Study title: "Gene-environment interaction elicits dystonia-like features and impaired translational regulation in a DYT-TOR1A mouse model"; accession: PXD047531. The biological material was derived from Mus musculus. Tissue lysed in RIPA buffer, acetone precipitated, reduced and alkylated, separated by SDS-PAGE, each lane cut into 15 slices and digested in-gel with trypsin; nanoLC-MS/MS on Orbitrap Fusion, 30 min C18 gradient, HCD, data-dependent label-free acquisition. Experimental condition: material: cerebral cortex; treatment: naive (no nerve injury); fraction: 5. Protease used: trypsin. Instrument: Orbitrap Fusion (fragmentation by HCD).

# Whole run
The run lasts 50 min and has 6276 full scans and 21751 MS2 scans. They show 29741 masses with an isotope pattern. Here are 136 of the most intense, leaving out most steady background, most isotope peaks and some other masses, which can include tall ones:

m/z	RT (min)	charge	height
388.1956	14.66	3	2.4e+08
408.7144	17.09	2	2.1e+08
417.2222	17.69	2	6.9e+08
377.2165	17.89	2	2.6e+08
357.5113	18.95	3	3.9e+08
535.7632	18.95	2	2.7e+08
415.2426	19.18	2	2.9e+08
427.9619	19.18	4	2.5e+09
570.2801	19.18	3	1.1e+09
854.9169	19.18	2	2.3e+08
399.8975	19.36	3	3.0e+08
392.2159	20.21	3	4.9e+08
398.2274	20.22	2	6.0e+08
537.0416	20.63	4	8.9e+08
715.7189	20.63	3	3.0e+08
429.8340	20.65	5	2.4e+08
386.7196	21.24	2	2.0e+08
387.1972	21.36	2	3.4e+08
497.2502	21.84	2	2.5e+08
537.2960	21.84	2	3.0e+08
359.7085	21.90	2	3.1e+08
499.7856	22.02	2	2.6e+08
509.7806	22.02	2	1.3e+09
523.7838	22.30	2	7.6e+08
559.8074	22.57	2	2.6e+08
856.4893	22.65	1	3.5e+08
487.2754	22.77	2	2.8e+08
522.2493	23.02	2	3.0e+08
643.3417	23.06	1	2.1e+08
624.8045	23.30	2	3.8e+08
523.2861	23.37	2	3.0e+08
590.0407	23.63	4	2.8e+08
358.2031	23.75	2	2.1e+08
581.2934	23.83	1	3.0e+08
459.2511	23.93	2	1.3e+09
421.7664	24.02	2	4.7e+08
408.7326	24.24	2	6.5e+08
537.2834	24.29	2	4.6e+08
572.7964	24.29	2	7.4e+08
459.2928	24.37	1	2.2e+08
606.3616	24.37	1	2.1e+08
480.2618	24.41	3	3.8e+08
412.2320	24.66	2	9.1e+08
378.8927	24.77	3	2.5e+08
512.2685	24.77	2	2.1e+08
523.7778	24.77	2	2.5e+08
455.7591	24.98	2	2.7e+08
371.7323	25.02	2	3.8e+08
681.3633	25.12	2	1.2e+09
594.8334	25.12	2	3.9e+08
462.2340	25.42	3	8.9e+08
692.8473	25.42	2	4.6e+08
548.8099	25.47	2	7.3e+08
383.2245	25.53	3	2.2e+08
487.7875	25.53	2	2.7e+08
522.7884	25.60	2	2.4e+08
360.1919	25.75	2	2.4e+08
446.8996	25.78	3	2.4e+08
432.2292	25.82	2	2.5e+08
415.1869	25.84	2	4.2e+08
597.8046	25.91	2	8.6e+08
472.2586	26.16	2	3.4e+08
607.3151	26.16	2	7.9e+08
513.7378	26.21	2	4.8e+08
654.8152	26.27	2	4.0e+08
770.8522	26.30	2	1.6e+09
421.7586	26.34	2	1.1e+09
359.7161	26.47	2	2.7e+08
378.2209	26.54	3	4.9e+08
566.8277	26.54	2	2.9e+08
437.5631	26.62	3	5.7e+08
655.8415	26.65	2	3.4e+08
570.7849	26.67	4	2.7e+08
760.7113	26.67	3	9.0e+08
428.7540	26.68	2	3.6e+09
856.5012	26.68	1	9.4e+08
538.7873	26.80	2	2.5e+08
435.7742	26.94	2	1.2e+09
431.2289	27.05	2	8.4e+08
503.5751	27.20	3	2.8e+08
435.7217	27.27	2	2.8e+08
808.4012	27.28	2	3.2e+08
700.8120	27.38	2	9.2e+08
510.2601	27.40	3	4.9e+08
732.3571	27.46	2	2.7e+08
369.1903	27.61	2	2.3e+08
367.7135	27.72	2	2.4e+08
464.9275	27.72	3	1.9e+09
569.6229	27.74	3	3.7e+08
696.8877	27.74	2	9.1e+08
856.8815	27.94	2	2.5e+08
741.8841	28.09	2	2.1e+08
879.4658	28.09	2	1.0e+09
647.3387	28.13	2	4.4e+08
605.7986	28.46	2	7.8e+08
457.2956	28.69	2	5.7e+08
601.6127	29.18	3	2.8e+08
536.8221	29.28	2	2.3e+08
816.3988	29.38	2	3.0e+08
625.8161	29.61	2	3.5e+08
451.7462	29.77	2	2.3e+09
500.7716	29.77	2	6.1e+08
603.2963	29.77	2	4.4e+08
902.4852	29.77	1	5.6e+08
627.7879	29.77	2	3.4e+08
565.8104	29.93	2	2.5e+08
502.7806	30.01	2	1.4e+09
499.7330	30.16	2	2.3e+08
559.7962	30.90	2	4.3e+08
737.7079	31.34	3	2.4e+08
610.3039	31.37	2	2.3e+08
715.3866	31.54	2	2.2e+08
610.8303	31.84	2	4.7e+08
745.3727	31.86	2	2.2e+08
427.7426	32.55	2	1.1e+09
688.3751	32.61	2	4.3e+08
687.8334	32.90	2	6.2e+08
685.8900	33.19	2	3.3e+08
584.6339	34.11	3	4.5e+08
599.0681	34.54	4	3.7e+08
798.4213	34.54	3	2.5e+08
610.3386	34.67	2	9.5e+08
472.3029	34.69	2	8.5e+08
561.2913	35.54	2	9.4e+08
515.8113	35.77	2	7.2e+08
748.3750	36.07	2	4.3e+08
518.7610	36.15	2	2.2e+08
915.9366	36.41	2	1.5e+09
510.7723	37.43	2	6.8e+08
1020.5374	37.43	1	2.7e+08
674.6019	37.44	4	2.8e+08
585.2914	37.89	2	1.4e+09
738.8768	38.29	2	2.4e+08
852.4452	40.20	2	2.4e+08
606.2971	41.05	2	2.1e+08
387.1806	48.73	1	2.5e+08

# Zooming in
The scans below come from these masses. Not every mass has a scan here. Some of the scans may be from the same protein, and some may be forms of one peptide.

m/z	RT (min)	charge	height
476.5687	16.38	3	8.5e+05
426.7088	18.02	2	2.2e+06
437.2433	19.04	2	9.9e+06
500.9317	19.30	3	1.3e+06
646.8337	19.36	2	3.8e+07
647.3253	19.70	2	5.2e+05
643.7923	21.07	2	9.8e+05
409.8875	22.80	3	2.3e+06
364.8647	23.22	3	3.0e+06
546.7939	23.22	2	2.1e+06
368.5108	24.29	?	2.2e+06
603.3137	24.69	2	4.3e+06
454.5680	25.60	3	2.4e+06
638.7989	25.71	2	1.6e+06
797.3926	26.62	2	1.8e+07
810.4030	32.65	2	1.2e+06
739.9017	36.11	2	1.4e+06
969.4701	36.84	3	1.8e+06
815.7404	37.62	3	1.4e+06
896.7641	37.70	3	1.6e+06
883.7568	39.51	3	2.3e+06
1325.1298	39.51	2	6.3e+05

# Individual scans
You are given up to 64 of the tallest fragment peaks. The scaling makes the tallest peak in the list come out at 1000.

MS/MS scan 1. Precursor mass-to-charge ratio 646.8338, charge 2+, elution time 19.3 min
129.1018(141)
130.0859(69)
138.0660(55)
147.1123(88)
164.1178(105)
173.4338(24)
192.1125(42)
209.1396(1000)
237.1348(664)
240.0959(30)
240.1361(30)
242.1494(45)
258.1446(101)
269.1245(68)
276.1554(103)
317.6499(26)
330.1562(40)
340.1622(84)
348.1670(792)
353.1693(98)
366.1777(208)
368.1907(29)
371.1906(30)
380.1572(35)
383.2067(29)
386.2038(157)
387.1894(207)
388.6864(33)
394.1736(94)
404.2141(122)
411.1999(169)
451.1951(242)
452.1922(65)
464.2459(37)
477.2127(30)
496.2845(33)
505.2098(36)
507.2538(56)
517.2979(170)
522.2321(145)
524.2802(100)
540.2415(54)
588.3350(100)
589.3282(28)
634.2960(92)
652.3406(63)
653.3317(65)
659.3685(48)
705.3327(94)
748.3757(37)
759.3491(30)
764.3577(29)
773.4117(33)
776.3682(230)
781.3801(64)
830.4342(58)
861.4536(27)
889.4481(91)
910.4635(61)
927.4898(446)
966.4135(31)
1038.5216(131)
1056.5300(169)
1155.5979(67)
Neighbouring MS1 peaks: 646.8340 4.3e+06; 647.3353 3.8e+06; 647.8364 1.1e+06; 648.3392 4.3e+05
Peak identities: 147.1123 [y1 +K], 276.1554 [y2 +E], 404.2141 [y3 +Q], 517.2979 [y4 +I], 588.3350 [y5 +A], 659.3685 [y6 +A], 773.4117 [y7 +N], 830.4342 [y8 +G], 927.4898 [y9 +P], 464.2459 [y9^2+], 1056.5300 [y10 +E], 1155.5979 [y11 +V], 237.1348 [b2 +HV], 366.1777 [b3 +E], 634.2960 [b6 +PGN], 317.6499 [b6^2+], 705.3327 [b7 +A], 353.1693 [b7^2+], 776.3682 [b8 +A], 388.6864 [b8^2+], 889.4481 [b9 +I], 129.1018 [y1-18], 130.0859 [y1-17], 258.1446 [y2-18], 386.2038 [y3-18], 387.1894 [y3-17], 910.4635 [y9-17], 1038.5216 [y10-18], 348.1670 [b3-18], 759.3491 [b8-17], 209.1396 [a2], 748.3757 [a8], 861.4536 [a9], 242.1494 [internal IQ], 269.1245 [internal PGN], 340.1622 [internal PGNA], 371.1906 [internal IQE], 411.1999 [internal PGNAA], 524.2802 [internal PGNAAI]
Possible peptides:
1. HVEPGNAAIQEK (prob. 0.99)
From: Hydroxyacylglutathione hydrolase, mitochondrial (Hagh, Q99KB8)

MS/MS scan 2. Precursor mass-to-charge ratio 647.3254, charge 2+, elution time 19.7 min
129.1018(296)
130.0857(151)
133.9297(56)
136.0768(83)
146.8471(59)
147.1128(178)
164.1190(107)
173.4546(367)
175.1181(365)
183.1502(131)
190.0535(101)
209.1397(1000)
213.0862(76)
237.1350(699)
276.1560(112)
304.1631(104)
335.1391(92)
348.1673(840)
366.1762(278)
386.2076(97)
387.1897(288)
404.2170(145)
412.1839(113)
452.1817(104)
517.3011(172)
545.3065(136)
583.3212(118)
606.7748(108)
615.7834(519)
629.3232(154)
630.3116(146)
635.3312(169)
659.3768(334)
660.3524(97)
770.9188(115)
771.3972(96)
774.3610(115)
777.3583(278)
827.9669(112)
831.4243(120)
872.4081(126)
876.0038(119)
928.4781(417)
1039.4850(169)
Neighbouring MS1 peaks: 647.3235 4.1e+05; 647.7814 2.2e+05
Against scan 1, the neutral mass is about 0.98 Da heavier. Recurring here: scan 1's b2, b3, y1, y2, y3, y4 and y6. Moved by the same mass: that scan's b8 to 777.3583, y8 to 831.4243, y9 to 928.4781.
Peak identities: 147.1128 [y1 +K], 276.1560 [y2 +E], 404.2170 [y3 +Q], 517.3011 [y4 +I], 659.3768 [y6 +AA], 831.4243 [y8 +GN(+0.98)], 928.4781 [y9 +P], 237.1350 [b2 +HV], 366.1762 [b3 +E], 777.3583 [b8], 129.1018 [y1-18], 130.0857 [y1-17], 386.2076 [y3-18], 387.1897 [y3-17], 348.1673 [b3-18], 209.1397 [a2], 412.1839 [internal PGN(+0.98)AA]
Possible peptides:
1. HVEPGN(+0.98)AAIQEK (prob. 0.95)
From: Hydroxyacylglutathione hydrolase, mitochondrial (Hagh, Q99KB8)

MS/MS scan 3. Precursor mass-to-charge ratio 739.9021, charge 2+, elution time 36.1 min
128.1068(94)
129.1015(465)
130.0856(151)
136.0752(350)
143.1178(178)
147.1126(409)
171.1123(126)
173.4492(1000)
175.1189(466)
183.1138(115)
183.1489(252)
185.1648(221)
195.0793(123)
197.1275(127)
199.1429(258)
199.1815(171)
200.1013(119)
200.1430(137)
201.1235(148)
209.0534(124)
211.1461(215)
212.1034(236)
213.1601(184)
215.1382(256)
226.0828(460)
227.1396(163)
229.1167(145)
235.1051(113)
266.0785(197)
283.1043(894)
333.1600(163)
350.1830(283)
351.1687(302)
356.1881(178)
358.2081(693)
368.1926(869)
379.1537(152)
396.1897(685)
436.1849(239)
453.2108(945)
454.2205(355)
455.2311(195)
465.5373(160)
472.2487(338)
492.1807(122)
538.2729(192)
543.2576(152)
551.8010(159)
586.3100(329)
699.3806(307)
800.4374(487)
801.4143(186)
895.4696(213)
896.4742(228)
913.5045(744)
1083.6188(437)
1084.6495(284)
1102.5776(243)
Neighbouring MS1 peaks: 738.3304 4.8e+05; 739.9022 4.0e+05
Peak identities: 147.1126 [y1 +K], 358.2081 [y3 +PN], 472.2487 [y4 +N], 699.3806 [y6 +LN], 800.4374 [y7 +T], 913.5045 [y8 +L], 1083.6188 [y10 +GI], 226.0828 [b2 +(-17.03)-QN], 283.1043 [b3 +G], 396.1897 [b4 +I], 453.2108 [b5 +G], 129.1015 [y1-18], 130.0856 [y1-17], 455.2311 [y4-17], 896.4742 [y8-17], 209.0534 [b2-17], 266.0785 [b3-17], 436.1849 [b5-17], 368.1926 [a4], 143.1178 [internal GI-28], 171.1123 [internal GI], 197.1275 [internal LT-18], 212.1034 [internal NP], 215.1382 [internal LT]
Possible peptides:
1. (-17.03)-QNGIGILTLNNPNK (prob. 0.99)
From: Ethylmalonyl-CoA decarboxylase (Echdc1, Q9D9V3)

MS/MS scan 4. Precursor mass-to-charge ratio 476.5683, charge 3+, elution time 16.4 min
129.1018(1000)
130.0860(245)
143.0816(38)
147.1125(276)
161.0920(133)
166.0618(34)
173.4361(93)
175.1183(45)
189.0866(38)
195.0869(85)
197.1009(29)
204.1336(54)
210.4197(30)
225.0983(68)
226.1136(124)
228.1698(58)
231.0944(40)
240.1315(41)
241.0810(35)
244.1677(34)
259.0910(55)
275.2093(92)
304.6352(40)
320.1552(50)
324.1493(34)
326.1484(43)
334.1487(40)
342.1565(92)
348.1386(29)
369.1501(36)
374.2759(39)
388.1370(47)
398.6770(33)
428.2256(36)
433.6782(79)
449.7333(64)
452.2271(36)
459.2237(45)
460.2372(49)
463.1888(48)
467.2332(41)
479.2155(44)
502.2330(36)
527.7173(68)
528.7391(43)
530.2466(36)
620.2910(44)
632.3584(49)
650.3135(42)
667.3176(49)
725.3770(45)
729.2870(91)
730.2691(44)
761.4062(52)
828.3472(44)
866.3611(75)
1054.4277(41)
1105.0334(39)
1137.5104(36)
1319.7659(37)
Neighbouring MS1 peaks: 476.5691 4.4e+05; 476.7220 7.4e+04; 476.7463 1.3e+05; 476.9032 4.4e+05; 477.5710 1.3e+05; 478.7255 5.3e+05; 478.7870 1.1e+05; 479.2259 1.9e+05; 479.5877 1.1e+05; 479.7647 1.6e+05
Peak identities: 147.1125 [y1 +K], 275.2093 [y2 +K], 374.2759 [y3 +V], 632.3584 [y5 +EE], 761.4062 [y6 +E], 449.7333 [y7^2+ +H], 189.0866 [b2 +TS], 326.1484 [b3 +H], 334.1487 [b6^2+ +GFH], 398.6770 [b7^2+ +E], 463.1888 [b8^2+ +E], 1054.4277 [b9 +E], 527.7173 [b9^2+], 129.1018 [y1-18], 130.0860 [y1-17], 161.0920 [a2], 342.1565 [internal HGF], 388.1370 [internal EEE], 479.2155 [internal HGFH]
Possible peptides:
1. TSHGFHEEEVKK (prob. 0.99)
From: Ethylmalonyl-CoA decarboxylase (Echdc1, Q9D9V3)

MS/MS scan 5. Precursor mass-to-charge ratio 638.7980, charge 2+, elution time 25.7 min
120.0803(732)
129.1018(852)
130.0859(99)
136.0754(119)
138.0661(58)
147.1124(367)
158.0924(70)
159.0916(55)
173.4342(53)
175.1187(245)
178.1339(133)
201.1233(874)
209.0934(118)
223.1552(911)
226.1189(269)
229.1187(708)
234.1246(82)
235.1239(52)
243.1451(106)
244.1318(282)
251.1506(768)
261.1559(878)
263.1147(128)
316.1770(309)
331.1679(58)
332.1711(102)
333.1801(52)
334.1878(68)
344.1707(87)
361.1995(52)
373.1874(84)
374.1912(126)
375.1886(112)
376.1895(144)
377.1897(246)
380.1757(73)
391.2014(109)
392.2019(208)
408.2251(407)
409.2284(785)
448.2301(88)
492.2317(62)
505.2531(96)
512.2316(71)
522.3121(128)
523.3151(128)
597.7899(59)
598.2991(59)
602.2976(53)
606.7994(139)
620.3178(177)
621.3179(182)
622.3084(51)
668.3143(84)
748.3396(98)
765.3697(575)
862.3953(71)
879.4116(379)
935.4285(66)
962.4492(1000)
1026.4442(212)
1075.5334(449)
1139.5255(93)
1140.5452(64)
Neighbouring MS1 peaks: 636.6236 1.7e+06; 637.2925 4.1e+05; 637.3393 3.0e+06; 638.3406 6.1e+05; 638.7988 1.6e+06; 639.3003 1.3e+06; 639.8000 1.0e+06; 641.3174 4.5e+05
Peak identities: 175.1187 [y1 +R], 361.1995 [y2 +W], 448.2301 [y3 +S], 505.2531 [y4 +G], 668.3143 [y5 +Y], 765.3697 [y6 +P], 879.4116 [y7 +N], 1026.4442 [y8 +M(+15.99)], 1139.5255 [y9 +L], 251.1506 [b2 +HL], 512.2316 [b4 +M(+15.99)N], 158.0924 [y1-17], 344.1707 [y2-17], 748.3396 [y6-17], 862.3953 [y7-17], 962.4492 [y8-64], 1075.5334 [y9-64], 334.1878 [b3-64], 380.1757 [b3-18], 223.1552 [a2], 606.7994 [prec-64^2+], 136.0754 [Y immonium], 159.0916 [W immonium]
Possible peptides:
1. HLM(+15.99)NPYGSWR (prob. 0.99)
From: Large ribosomal subunit protein mL45 (Mrpl45, Q9D0Q7)

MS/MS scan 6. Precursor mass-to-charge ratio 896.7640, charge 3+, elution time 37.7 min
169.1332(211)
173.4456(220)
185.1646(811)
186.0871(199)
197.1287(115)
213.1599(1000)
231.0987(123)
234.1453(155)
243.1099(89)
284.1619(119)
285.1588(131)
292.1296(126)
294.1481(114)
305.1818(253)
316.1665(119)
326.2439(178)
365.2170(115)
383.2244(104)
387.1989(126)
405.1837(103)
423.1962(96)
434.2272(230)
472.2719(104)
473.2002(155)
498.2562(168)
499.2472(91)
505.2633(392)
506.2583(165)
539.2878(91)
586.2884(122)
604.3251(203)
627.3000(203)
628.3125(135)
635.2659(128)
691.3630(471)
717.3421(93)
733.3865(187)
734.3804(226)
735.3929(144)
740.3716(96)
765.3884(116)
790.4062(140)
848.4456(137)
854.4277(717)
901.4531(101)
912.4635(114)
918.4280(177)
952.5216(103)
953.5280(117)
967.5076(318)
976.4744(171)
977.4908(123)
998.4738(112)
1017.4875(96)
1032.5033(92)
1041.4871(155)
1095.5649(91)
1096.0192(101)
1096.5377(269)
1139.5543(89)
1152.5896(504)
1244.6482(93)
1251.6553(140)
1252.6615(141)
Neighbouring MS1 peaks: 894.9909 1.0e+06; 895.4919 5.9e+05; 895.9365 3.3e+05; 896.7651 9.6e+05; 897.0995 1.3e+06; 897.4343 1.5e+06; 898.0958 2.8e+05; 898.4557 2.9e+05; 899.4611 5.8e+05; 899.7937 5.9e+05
Peak identities: 294.1481 [y2 +M(+15.99)K], 423.1962 [y3 +E], 765.3884 [y6 +TQI], 912.4635 [y7 +F], 1041.4871 [y8 +E], 231.0987 [b2 +TE], 473.2002 [b4 +NQ], 586.2884 [b5 +I], 405.1837 [y3-18]
Possible peptides:
1. TENQISSLEAM(+15.99)VQSIEFTQIEM(+15.99)K (prob. 0.90)
From: Charged multivesicular body protein 6 (Chmp6, P0C0A3)

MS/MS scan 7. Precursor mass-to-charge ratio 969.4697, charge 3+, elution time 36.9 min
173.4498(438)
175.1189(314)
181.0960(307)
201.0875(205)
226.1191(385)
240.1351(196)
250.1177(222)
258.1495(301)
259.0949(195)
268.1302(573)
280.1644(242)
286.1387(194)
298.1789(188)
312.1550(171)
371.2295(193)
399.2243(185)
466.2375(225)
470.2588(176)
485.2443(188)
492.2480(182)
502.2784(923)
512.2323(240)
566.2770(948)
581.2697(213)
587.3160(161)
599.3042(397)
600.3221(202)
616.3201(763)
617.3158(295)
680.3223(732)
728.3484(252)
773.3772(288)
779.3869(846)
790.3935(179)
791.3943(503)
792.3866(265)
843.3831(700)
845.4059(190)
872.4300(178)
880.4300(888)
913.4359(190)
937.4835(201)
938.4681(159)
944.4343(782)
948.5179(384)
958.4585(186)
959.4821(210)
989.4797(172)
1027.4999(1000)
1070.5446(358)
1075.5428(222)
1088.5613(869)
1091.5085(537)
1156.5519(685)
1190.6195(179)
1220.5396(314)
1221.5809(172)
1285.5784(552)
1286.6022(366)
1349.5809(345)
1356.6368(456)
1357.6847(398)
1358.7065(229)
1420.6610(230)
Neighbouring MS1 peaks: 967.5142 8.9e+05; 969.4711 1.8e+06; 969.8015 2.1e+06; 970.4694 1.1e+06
Peak identities: 175.1189 [y1 +R], 566.2770 [y4 +PFM(+15.99)], 680.3223 [y5 +N], 843.3831 [y6 +Y], 944.4343 [y7 +T], 1091.5085 [y8 +F], 1220.5396 [y9 +E], 1349.5809 [y10 +E], 258.1495 [b2 +EK], 492.2480 [b4 +YA], 791.3943 [b7 +IGE], 989.4797 [b9 +PT], 1088.5613 [b10 +V], 502.2784 [y4-64], 616.3201 [y5-64], 779.3869 [y6-64], 880.4300 [y7-64], 1027.4999 [y8-64], 1156.5519 [y9-64], 1285.5784 [y10-64], 240.1351 [b2-18], 587.3160 [b5-18], 773.3772 [b7-18], 1070.5446 [b10-18], 268.1302 [internal PST-18], 280.1644 [internal PTV-18], 286.1387 [internal PST], 298.1789 [internal PTV], 399.2243 [internal PSTL], 470.2588 [internal PSTLA], 599.3042 [internal PSTLAE]
Possible peptides:
1. EKYAIGEPTVPSTLAEEFTYNPFM(+15.99)R (prob. 0.99)
From: Hydroxyacylglutathione hydrolase, mitochondrial (Hagh, Q99KB8)

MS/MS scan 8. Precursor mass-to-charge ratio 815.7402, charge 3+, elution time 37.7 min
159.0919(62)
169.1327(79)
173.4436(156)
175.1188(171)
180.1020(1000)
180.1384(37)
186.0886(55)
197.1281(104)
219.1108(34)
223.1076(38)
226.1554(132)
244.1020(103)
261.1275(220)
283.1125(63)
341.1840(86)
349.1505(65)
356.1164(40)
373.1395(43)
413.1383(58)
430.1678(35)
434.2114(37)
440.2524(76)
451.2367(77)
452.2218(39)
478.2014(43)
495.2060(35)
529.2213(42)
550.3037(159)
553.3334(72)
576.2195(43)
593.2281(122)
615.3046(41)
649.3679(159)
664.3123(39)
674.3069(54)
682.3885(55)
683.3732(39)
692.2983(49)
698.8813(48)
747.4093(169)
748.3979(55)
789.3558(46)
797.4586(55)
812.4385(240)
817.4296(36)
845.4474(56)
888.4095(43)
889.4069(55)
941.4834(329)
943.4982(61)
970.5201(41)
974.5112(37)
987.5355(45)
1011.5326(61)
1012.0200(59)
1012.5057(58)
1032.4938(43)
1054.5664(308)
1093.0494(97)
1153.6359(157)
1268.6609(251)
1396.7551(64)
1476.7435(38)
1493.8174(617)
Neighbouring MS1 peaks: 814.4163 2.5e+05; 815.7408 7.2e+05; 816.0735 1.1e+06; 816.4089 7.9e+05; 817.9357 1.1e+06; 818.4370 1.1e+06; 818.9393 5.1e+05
Peak identities: 175.1188 [y1 +R], 451.2367 [y3 +FE], 550.3037 [y4 +V], 649.3679 [y5 +V], 812.4385 [y6 +Y], 941.4834 [y7 +E], 1054.5664 [y8 +L], 1153.6359 [y9 +V], 1268.6609 [y10 +D], 1396.7551 [y11 +K], 698.8813 [y11^2+], 1493.8174 [y12 +P], 747.4093 [y12^2+], 1011.5326 [y17^2+], 1093.0494 [y18^2+ +Y], 261.1275 [b2 +LM(+15.99)], 434.2114 [y3-17], 845.4474 [y14-18^2+], 974.5112 [y16-17^2+], 197.1281 [b2-64], 186.0886 [internal GQ], 226.1554 [internal PK], 341.1840 [internal PKD], 349.1505 [internal YGQ], 373.1395 [internal QED], 440.2524 [internal DVPK]
Possible peptides:
1. LM(+15.99)YGQEDVPKDVLEYVVFER (prob. 0.99)
From: Large ribosomal subunit protein mL45 (Mrpl45, Q9D0Q7)

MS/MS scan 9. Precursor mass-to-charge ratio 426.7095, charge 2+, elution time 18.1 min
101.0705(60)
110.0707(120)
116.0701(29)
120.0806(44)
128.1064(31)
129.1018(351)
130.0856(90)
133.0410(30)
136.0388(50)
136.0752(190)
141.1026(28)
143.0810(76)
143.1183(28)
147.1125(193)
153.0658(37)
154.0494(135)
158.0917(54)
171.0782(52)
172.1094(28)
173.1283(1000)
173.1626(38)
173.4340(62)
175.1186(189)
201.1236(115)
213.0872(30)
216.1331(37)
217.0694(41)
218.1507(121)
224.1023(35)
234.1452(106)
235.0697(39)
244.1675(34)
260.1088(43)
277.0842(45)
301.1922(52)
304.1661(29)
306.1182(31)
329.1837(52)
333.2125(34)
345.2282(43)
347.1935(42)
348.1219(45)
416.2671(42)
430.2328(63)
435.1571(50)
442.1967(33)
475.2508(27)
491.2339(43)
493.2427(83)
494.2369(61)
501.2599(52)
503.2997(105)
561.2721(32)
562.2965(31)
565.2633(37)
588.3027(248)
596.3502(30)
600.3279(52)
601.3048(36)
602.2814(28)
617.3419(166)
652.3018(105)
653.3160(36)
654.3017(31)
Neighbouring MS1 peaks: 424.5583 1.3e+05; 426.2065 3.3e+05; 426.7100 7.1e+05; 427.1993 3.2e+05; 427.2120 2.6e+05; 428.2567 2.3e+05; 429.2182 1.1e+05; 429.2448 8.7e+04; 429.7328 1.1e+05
Peak identities: 147.1125 [y1 +K], 218.1507 [y2 +A], 347.1935 [y3 +E], 494.2369 [y4 +M(+15.99)], 565.2633 [y5 +A], 652.3018 [y6 +S], 201.1236 [b2 +SL], 129.1018 [y1-18], 130.0856 [y1-17], 329.1837 [y3-18], 430.2328 [y4-64], 588.3027 [y6-64], 173.1283 [a2], 348.1219 [internal AM(+15.99)E], 435.1571 [internal SAM(+15.99)E]
Possible peptides:
1. SLSAM(+15.99)EAK (prob. 0.99)
From: Alanine--tRNA ligase, cytoplasmic (Aars1, Q8BGQ7)

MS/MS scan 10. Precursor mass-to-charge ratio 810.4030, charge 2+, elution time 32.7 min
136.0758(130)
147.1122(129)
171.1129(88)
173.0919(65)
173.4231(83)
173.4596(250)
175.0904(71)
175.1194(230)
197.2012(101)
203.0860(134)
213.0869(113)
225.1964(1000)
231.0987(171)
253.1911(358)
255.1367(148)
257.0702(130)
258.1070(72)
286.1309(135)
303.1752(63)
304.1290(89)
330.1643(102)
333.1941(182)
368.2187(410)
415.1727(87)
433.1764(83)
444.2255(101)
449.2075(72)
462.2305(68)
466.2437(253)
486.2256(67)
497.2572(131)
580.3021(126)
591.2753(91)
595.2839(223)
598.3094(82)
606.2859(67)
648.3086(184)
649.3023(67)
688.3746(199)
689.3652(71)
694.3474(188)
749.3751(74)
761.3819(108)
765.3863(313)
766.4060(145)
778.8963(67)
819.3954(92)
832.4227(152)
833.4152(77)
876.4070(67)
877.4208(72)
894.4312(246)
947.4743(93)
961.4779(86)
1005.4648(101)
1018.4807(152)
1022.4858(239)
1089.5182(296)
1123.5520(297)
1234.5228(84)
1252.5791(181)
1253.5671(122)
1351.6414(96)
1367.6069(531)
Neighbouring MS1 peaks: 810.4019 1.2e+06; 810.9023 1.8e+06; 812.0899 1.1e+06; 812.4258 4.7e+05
Peak identities: 175.1194 [y1 +R], 303.1752 [y2 +Q], 466.2437 [y3 +Y], 595.2839 [y4 +E], 694.3474 [y5 +V], 765.3863 [y6 +A], 894.4312 [y7 +E], 1022.4858 [y8 +Q], 1123.5520 [y9 +T], 1252.5791 [y10 +E], 1367.6069 [y11 +D], 253.1911 [b2 +(+26.02)-IL], 368.2187 [b3 +D], 497.2572 [b4 +E], 598.3094 [b5 +T], 449.2075 [y3-17], 876.4070 [y7-18], 877.4208 [y7-17], 1005.4648 [y8-17], 580.3021 [b5-18], 225.1964 [a2], 171.1129 [internal AV], 213.0869 [internal ET-18], 231.0987 [internal ET], 258.1070 [internal QE], 136.0758 [Y immonium]
Possible peptides:
1. (+26.02)-ILDETQEAVEYQR (prob. 0.85)
From: Charged multivesicular body protein 6 (Chmp6, P0C0A3)

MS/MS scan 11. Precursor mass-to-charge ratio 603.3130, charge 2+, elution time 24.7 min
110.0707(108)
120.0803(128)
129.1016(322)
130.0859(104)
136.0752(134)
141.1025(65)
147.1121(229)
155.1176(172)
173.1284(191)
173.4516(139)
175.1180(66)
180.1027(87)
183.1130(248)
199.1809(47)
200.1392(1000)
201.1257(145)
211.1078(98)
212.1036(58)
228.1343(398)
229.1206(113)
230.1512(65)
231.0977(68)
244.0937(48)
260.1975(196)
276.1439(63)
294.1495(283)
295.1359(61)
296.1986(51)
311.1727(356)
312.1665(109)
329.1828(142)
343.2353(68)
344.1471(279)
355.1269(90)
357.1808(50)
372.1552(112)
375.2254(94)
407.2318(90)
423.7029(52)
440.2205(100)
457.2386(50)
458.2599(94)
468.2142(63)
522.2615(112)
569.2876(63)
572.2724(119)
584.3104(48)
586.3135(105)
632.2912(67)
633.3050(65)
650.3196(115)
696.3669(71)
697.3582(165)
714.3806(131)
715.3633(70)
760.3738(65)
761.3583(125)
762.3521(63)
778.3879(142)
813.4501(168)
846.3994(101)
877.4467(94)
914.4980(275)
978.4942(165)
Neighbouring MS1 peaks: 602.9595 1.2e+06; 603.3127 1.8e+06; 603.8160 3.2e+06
Peak identities: 147.1121 [y1 +K], 294.1495 [y2 +M(+15.99)], 407.2318 [y3 +I], 522.2615 [y4 +D], 650.3196 [y5 +Q], 778.3879 [y6 +Q], 877.4467 [y7 +V], 978.4942 [y8 +T], 228.1343 [b2 +NL], 329.1828 [b3 +T], 129.1016 [y1-18], 130.0859 [y1-17], 230.1512 [y2-64], 343.2353 [y3-64], 458.2599 [y4-64], 714.3806 [y6-64], 760.3738 [y6-18], 761.3583 [y6-17], 813.4501 [y7-64], 914.4980 [y8-64], 211.1078 [b2-17], 311.1727 [b3-18], 200.1392 [a2], 173.1284 [internal TV-28], 183.1130 [internal TV-18], 201.1257 [internal TV], 229.1206 [internal DI], 244.0937 [internal QD], 357.1808 [internal QDI], 372.1552 [internal QQD], 457.2386 [internal TVQQ]
Possible peptides:
1. NLTVQQDIM(+15.99)K (prob. 0.99)
From: Hydroxyacylglutathione hydrolase, mitochondrial (Hagh, Q99KB8)

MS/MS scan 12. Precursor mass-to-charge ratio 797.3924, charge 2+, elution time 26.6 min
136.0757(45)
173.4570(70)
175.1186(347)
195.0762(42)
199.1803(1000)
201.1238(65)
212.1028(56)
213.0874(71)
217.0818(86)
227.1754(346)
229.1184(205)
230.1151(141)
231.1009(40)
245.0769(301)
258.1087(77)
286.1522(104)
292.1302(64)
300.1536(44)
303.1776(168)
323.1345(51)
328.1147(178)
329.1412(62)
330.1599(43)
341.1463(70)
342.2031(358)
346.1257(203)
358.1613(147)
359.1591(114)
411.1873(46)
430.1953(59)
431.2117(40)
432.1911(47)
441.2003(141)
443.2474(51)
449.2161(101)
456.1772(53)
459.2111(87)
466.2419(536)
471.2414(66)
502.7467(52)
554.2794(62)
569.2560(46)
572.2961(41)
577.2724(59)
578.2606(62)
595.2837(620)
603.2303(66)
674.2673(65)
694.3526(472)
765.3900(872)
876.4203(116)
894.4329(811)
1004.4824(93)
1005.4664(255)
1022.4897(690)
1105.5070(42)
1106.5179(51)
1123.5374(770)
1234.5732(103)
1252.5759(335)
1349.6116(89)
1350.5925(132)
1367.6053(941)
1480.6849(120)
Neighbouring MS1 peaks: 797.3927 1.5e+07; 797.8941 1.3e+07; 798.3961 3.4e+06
Relative to scan 10, this peptide measures about 26.02 Da lighter. The peaks in common include that scan's y4, y5, y6, y7, y8, y9, y10 and y11. Moved by the same mass: scan 10's b2 to 227.1754, b3 to 342.2031, b4 to 471.2414, b5 to 572.2961.
Peak identities: 175.1186 [y1 +R], 303.1776 [y2 +Q], 466.2419 [y3 +Y], 595.2837 [y4 +E], 694.3526 [y5 +V], 765.3900 [y6 +A], 894.4329 [y7 +E], 1022.4897 [y8 +Q], 1123.5374 [y9 +T], 1252.5759 [y10 +E], 1367.6053 [y11 +D], 1480.6849 [y12 +L], 227.1754 [b2 +IL], 342.2031 [b3 +D], 471.2414 [b4 +E], 572.2961 [b5 +T], 286.1522 [y2-17], 449.2161 [y3-17], 577.2724 [y4-18], 578.2606 [y4-17], 876.4203 [y7-18], 1004.4824 [y8-18], 1005.4664 [y8-17], 502.7467 [y8-18^2+], 1106.5179 [y9-17], 1234.5732 [y10-18], 1350.5925 [y11-17], 554.2794 [b5-18], 199.1803 [a2], 443.2474 [a4], 201.1238 [internal LD-28], 212.1028 [internal TQ-18], 217.0818 [internal DE-28], 229.1184 [internal LD], 230.1151 [internal TQ], 245.0769 [internal DE], 258.1087 [internal QE], 292.1302 [internal YQ], 300.1536 [internal EAV], 328.1147 [internal DET-18], 341.1463 [internal ETQ-18], 346.1257 [internal DET], 358.1613 [internal LDE], 359.1591 [internal ETQ], 430.1953 [internal TQEA], 459.2111 [internal LDET], 136.0757 [Y immonium]
Possible peptides:
1. ILDETQEAVEYQR (prob. 0.99)
From: Charged multivesicular body protein 6 (Chmp6, P0C0A3)

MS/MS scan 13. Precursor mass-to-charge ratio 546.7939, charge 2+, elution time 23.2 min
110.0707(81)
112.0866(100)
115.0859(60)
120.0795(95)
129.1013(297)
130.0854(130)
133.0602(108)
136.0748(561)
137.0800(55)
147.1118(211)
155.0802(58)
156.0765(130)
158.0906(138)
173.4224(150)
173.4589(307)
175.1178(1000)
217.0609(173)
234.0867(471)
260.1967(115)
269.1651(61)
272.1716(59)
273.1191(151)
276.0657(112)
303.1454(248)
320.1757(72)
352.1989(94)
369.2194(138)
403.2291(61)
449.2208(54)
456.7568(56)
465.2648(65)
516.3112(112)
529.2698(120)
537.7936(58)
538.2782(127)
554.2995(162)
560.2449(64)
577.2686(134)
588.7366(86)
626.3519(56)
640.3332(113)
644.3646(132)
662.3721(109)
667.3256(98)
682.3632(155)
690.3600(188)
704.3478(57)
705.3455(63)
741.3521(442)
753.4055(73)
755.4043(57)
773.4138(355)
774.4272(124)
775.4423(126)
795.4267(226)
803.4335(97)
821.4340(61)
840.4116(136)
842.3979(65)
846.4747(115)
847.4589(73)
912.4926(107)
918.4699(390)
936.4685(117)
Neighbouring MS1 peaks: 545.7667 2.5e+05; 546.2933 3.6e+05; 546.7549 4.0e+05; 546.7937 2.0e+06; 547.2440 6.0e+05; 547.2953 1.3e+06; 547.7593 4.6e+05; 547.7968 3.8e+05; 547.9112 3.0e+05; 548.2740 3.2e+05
Peak identities: 175.1178 [y1 +R], 403.2291 [y3 +LD], 516.3112 [y4 +L], 644.3646 [y5 +Q], 773.4138 [y6 +E], 465.2648 [y7^2+ +R], 320.1757 [b2 +YR], 449.2208 [b3 +E], 577.2686 [b4 +Q], 690.3600 [b5 +L], 803.4335 [b6 +L], 918.4699 [b7 +D], 158.0906 [y1-17], 273.1191 [y2-17], 626.3519 [y5-18], 755.4043 [y6-18], 912.4926 [y7-17], 456.7568 [y7-17^2+], 303.1454 [b2-17], 560.2449 [b4-17], 775.4423 [a6], 537.7936 [prec-18^2+], 538.2782 [prec-17^2+], 112.0866 [R-17 immonium], 136.0748 [Y immonium], 137.0800 [Y immonium isotope]
Possible peptides:
1. YREQLLDR (prob. 0.99)
From: Charged multivesicular body protein 6 (Chmp6, P0C0A3)
Another precursor seems to contribute: RPSTSPDVLQGQPPR (3+, m/z 545.63): 272.1716 [y2], 529.2698 [b5], 554.2995 [y5], 682.3632 [y6], 741.3521 [b7]

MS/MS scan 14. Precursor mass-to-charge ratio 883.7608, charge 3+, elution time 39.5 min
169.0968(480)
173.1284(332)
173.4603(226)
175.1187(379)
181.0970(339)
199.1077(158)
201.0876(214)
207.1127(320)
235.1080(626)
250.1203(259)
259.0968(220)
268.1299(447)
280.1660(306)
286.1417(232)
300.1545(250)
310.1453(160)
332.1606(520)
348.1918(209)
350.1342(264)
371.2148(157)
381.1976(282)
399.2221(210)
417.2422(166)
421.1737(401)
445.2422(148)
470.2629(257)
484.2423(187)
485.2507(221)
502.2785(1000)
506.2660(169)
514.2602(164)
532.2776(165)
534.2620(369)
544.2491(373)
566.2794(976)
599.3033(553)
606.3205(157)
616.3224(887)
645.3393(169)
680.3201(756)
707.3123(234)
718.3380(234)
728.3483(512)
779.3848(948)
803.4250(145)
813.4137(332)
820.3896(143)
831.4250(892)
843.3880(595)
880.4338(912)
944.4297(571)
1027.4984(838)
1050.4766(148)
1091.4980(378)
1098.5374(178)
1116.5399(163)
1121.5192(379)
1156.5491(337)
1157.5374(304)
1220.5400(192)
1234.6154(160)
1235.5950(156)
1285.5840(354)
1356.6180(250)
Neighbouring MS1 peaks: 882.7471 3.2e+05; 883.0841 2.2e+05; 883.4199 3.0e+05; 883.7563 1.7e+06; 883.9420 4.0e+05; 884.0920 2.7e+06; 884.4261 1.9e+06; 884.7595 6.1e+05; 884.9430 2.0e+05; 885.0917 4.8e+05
Relative to scan 7, this peptide measures about 257.13 Da lighter. Shared peaks include that scan's y1, y4, y5, y6, y7, y8 and y9. Moved by the same mass: that scan's b10 to 831.4250 (b8 here).
Peak identities: 175.1187 [y1 +R], 566.2794 [y4 +PFM(+15.99)], 680.3201 [y5 +N], 843.3880 [y6 +Y], 944.4297 [y7 +T], 1091.4980 [y8 +F], 1220.5400 [y9 +E], 235.1080 [b2 +YA], 348.1918 [b3 +I], 831.4250 [b8], 502.2785 [y4-64], 616.3224 [y5-64], 779.3848 [y6-64], 880.4338 [y7-64], 1027.4984 [y8-64], 1156.5491 [y9-64], 1285.5840 [y10-64], 1356.6180 [y11-64], 813.4137 [b8-18], 1098.5374 [b11-18], 207.1127 [a2], 803.4250 [a8], 268.1299 [internal PST-18], 286.1417 [internal PST], 300.1545 [internal IGE], 399.2221 [internal PSTL], 470.2629 [internal PSTLA], 599.3033 [internal PSTLAE]
Possible peptides:
1. YAIGEPTVPSTLAEEFTYNPFM(+15.99)R (prob. 0.99)
From: Hydroxyacylglutathione hydrolase, mitochondrial (Hagh, Q99KB8)

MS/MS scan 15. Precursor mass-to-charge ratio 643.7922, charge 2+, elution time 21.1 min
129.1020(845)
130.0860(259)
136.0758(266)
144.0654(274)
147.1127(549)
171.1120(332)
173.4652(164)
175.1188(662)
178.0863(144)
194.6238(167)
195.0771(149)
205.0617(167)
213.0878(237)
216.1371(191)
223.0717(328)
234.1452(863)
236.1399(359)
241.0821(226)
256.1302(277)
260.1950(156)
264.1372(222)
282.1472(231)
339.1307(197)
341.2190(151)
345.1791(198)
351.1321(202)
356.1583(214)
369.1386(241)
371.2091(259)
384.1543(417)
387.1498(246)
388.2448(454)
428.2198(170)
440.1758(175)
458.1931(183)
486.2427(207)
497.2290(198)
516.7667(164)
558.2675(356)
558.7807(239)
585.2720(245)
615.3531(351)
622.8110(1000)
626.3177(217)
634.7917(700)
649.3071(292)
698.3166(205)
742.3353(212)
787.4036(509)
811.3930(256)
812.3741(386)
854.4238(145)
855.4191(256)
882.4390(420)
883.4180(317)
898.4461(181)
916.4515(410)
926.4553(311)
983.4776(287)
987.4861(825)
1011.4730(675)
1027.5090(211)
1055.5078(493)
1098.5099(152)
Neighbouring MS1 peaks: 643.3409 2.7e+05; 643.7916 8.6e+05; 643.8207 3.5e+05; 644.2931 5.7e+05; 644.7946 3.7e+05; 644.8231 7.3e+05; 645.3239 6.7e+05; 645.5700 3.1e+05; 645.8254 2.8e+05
Peak identities: 175.1188 [y1 +R], 388.2448 [y3 +GR], 558.2675 [y9^2+], 387.1498 [b3 +(+42.01)-ESQ], 458.1931 [b4 +A], 371.2091 [y3-17], 486.2427 [y4-17], 649.3071 [y5-17], 811.3930 [y6-18], 812.3741 [y6-17], 882.4390 [y7-18], 883.4180 [y7-17], 1011.4730 [y8-17], 1098.5099 [y9-17], 241.0821 [b2-18], 369.1386 [b3-18], 440.1758 [b4-18], 144.0654 [a1], 634.7917 [prec-18^2+], 136.0758 [Y immonium]
Possible peptides:
1. (+42.01)-ESQAYYDGRR (prob. 0.85)
From: Major prion protein (Prnp, P04925)

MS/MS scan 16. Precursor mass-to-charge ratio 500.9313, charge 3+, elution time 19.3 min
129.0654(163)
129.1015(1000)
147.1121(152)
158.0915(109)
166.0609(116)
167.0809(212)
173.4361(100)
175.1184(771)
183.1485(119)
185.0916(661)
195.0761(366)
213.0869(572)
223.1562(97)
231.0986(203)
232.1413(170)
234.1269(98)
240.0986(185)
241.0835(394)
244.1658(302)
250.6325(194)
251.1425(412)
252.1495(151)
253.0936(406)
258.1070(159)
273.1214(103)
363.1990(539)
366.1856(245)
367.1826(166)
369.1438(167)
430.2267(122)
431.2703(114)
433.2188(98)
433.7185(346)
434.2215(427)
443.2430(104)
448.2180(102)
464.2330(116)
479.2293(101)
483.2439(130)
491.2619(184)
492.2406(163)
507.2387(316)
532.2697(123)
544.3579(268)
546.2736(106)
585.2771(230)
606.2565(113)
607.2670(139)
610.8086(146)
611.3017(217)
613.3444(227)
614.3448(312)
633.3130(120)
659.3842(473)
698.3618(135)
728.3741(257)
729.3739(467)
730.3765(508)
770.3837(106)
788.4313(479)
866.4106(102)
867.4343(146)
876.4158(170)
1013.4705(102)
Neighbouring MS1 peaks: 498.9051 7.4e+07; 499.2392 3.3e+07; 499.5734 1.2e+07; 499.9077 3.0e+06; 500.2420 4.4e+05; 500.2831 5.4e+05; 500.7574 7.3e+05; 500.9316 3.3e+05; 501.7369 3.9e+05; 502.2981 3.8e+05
Peak identities: 147.1121 [y1 +K], 244.1658 [y2 +P], 532.2697 [y5 +SSN], 633.3130 [y6 +T], 876.4158 [y8 +DQ], 1013.4705 [y9 +H], 507.2387 [y9^2+], 129.1015 [y1-18]
Possible peptides:
1. VKFIHDQTSSNPK (prob. 0.90)
From: Tricarboxylate transport protein, mitochondrial (Slc25a1, Q8JZU2)

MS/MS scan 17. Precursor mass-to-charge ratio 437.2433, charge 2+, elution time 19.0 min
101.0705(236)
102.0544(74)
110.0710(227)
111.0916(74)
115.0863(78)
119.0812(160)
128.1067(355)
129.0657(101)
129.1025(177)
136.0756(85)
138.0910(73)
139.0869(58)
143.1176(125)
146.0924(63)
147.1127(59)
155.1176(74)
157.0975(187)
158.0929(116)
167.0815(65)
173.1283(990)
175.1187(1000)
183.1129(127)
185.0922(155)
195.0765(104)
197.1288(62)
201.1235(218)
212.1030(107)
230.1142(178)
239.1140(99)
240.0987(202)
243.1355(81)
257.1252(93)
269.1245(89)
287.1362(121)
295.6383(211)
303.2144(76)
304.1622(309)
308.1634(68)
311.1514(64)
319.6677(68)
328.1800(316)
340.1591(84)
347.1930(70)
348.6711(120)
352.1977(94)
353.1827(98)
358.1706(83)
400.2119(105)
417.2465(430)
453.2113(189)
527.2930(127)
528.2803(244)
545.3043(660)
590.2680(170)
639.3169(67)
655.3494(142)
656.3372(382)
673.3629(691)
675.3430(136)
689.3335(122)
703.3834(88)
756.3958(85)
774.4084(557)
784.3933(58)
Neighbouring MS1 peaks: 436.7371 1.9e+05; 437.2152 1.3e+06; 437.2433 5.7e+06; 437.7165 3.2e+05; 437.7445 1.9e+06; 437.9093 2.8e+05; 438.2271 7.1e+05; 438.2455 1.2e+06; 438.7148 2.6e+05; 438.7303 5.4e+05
Peak identities: 175.1187 [y1 +R], 304.1622 [y2 +E], 417.2465 [y3 +L], 545.3043 [y4 +Q], 673.3629 [y5 +Q], 774.4084 [y6 +T], 201.1235 [b2 +VT], 158.0929 [y1-17], 287.1362 [y2-17], 527.2930 [y4-18], 528.2803 [y4-17], 655.3494 [y5-18], 656.3372 [y5-17], 328.1800 [y5-18^2+], 756.3958 [y6-18], 183.1129 [b2-18], 173.1283 [a2], 212.1030 [internal TQ-18], 230.1142 [internal TQ], 243.1355 [internal LE], 257.1252 [internal QQ], 340.1591 [internal TQQ-18], 358.1706 [internal TQQ], 101.0705 [Q immonium], 102.0544 [E immonium]
Possible peptides:
1. VTQQLER (prob. 0.99)
From: Charged multivesicular body protein 6 (Chmp6, P0C0A3)

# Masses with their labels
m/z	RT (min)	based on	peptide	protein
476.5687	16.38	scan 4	TSHGFHEEEVKK	Echdc1
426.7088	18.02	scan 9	SLSAM(+15.99)EAK	Aars1
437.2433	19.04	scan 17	VTQQLER	Chmp6
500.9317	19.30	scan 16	VKFIHDQTSSNPK	Slc25a1
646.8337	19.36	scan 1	HVEPGNAAIQEK	Hagh
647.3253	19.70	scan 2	HVEPGN(+0.98)AAIQEK	Hagh
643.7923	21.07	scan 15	(+42.01)-ESQAYYDGRR	Prnp
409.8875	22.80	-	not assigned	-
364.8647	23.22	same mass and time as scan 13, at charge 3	YREQLLDR	Chmp6
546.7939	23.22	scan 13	YREQLLDR	Chmp6
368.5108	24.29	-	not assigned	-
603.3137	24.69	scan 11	NLTVQQDIM(+15.99)K	Hagh
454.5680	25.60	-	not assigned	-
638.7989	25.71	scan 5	HLM(+15.99)NPYGSWR	Mrpl45
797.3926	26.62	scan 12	ILDETQEAVEYQR	Chmp6
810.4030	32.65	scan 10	(+26.02)-ILDETQEAVEYQR	Chmp6
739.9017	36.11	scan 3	(-17.03)-QNGIGILTLNNPNK	Echdc1
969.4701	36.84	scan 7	EKYAIGEPTVPSTLAEEFTYNPFM(+15.99)R	Hagh
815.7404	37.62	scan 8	LM(+15.99)YGQEDVPKDVLEYVVFER	Mrpl45
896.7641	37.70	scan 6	TENQISSLEAM(+15.99)VQSIEFTQIEM(+15.99)K	Chmp6
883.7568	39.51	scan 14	YAIGEPTVPSTLAEEFTYNPFM(+15.99)R	Hagh
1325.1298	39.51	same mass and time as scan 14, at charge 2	YAIGEPTVPSTLAEEFTYNPFM(+15.99)R	Hagh

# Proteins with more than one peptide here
- Scans 1, 2, 7, 11 and 14: 4 peptides of Hydroxyacylglutathione hydrolase, mitochondrial (Hagh, Q99KB8). These scans cover residues 42-51, 234-245 and 251-275 of its 309 residues.
- Scans 3 and 4: 2 peptides of Ethylmalonyl-CoA decarboxylase (Echdc1, Q9D9V3). These scans cover residues 49-60 and 76-89 of its 322 residues.
- Scans 5 and 8: 2 peptides of Large ribosomal subunit protein mL45 (Mrpl45, Q9D0Q7). These scans cover residues 231-260 of its 306 residues.
- Scans 6, 10, 12, 13 and 17: 4 peptides of Charged multivesicular body protein 6 (Chmp6, P0C0A3). These scans cover residues 37-43, 69-99 and 126-138 of its 200 residues.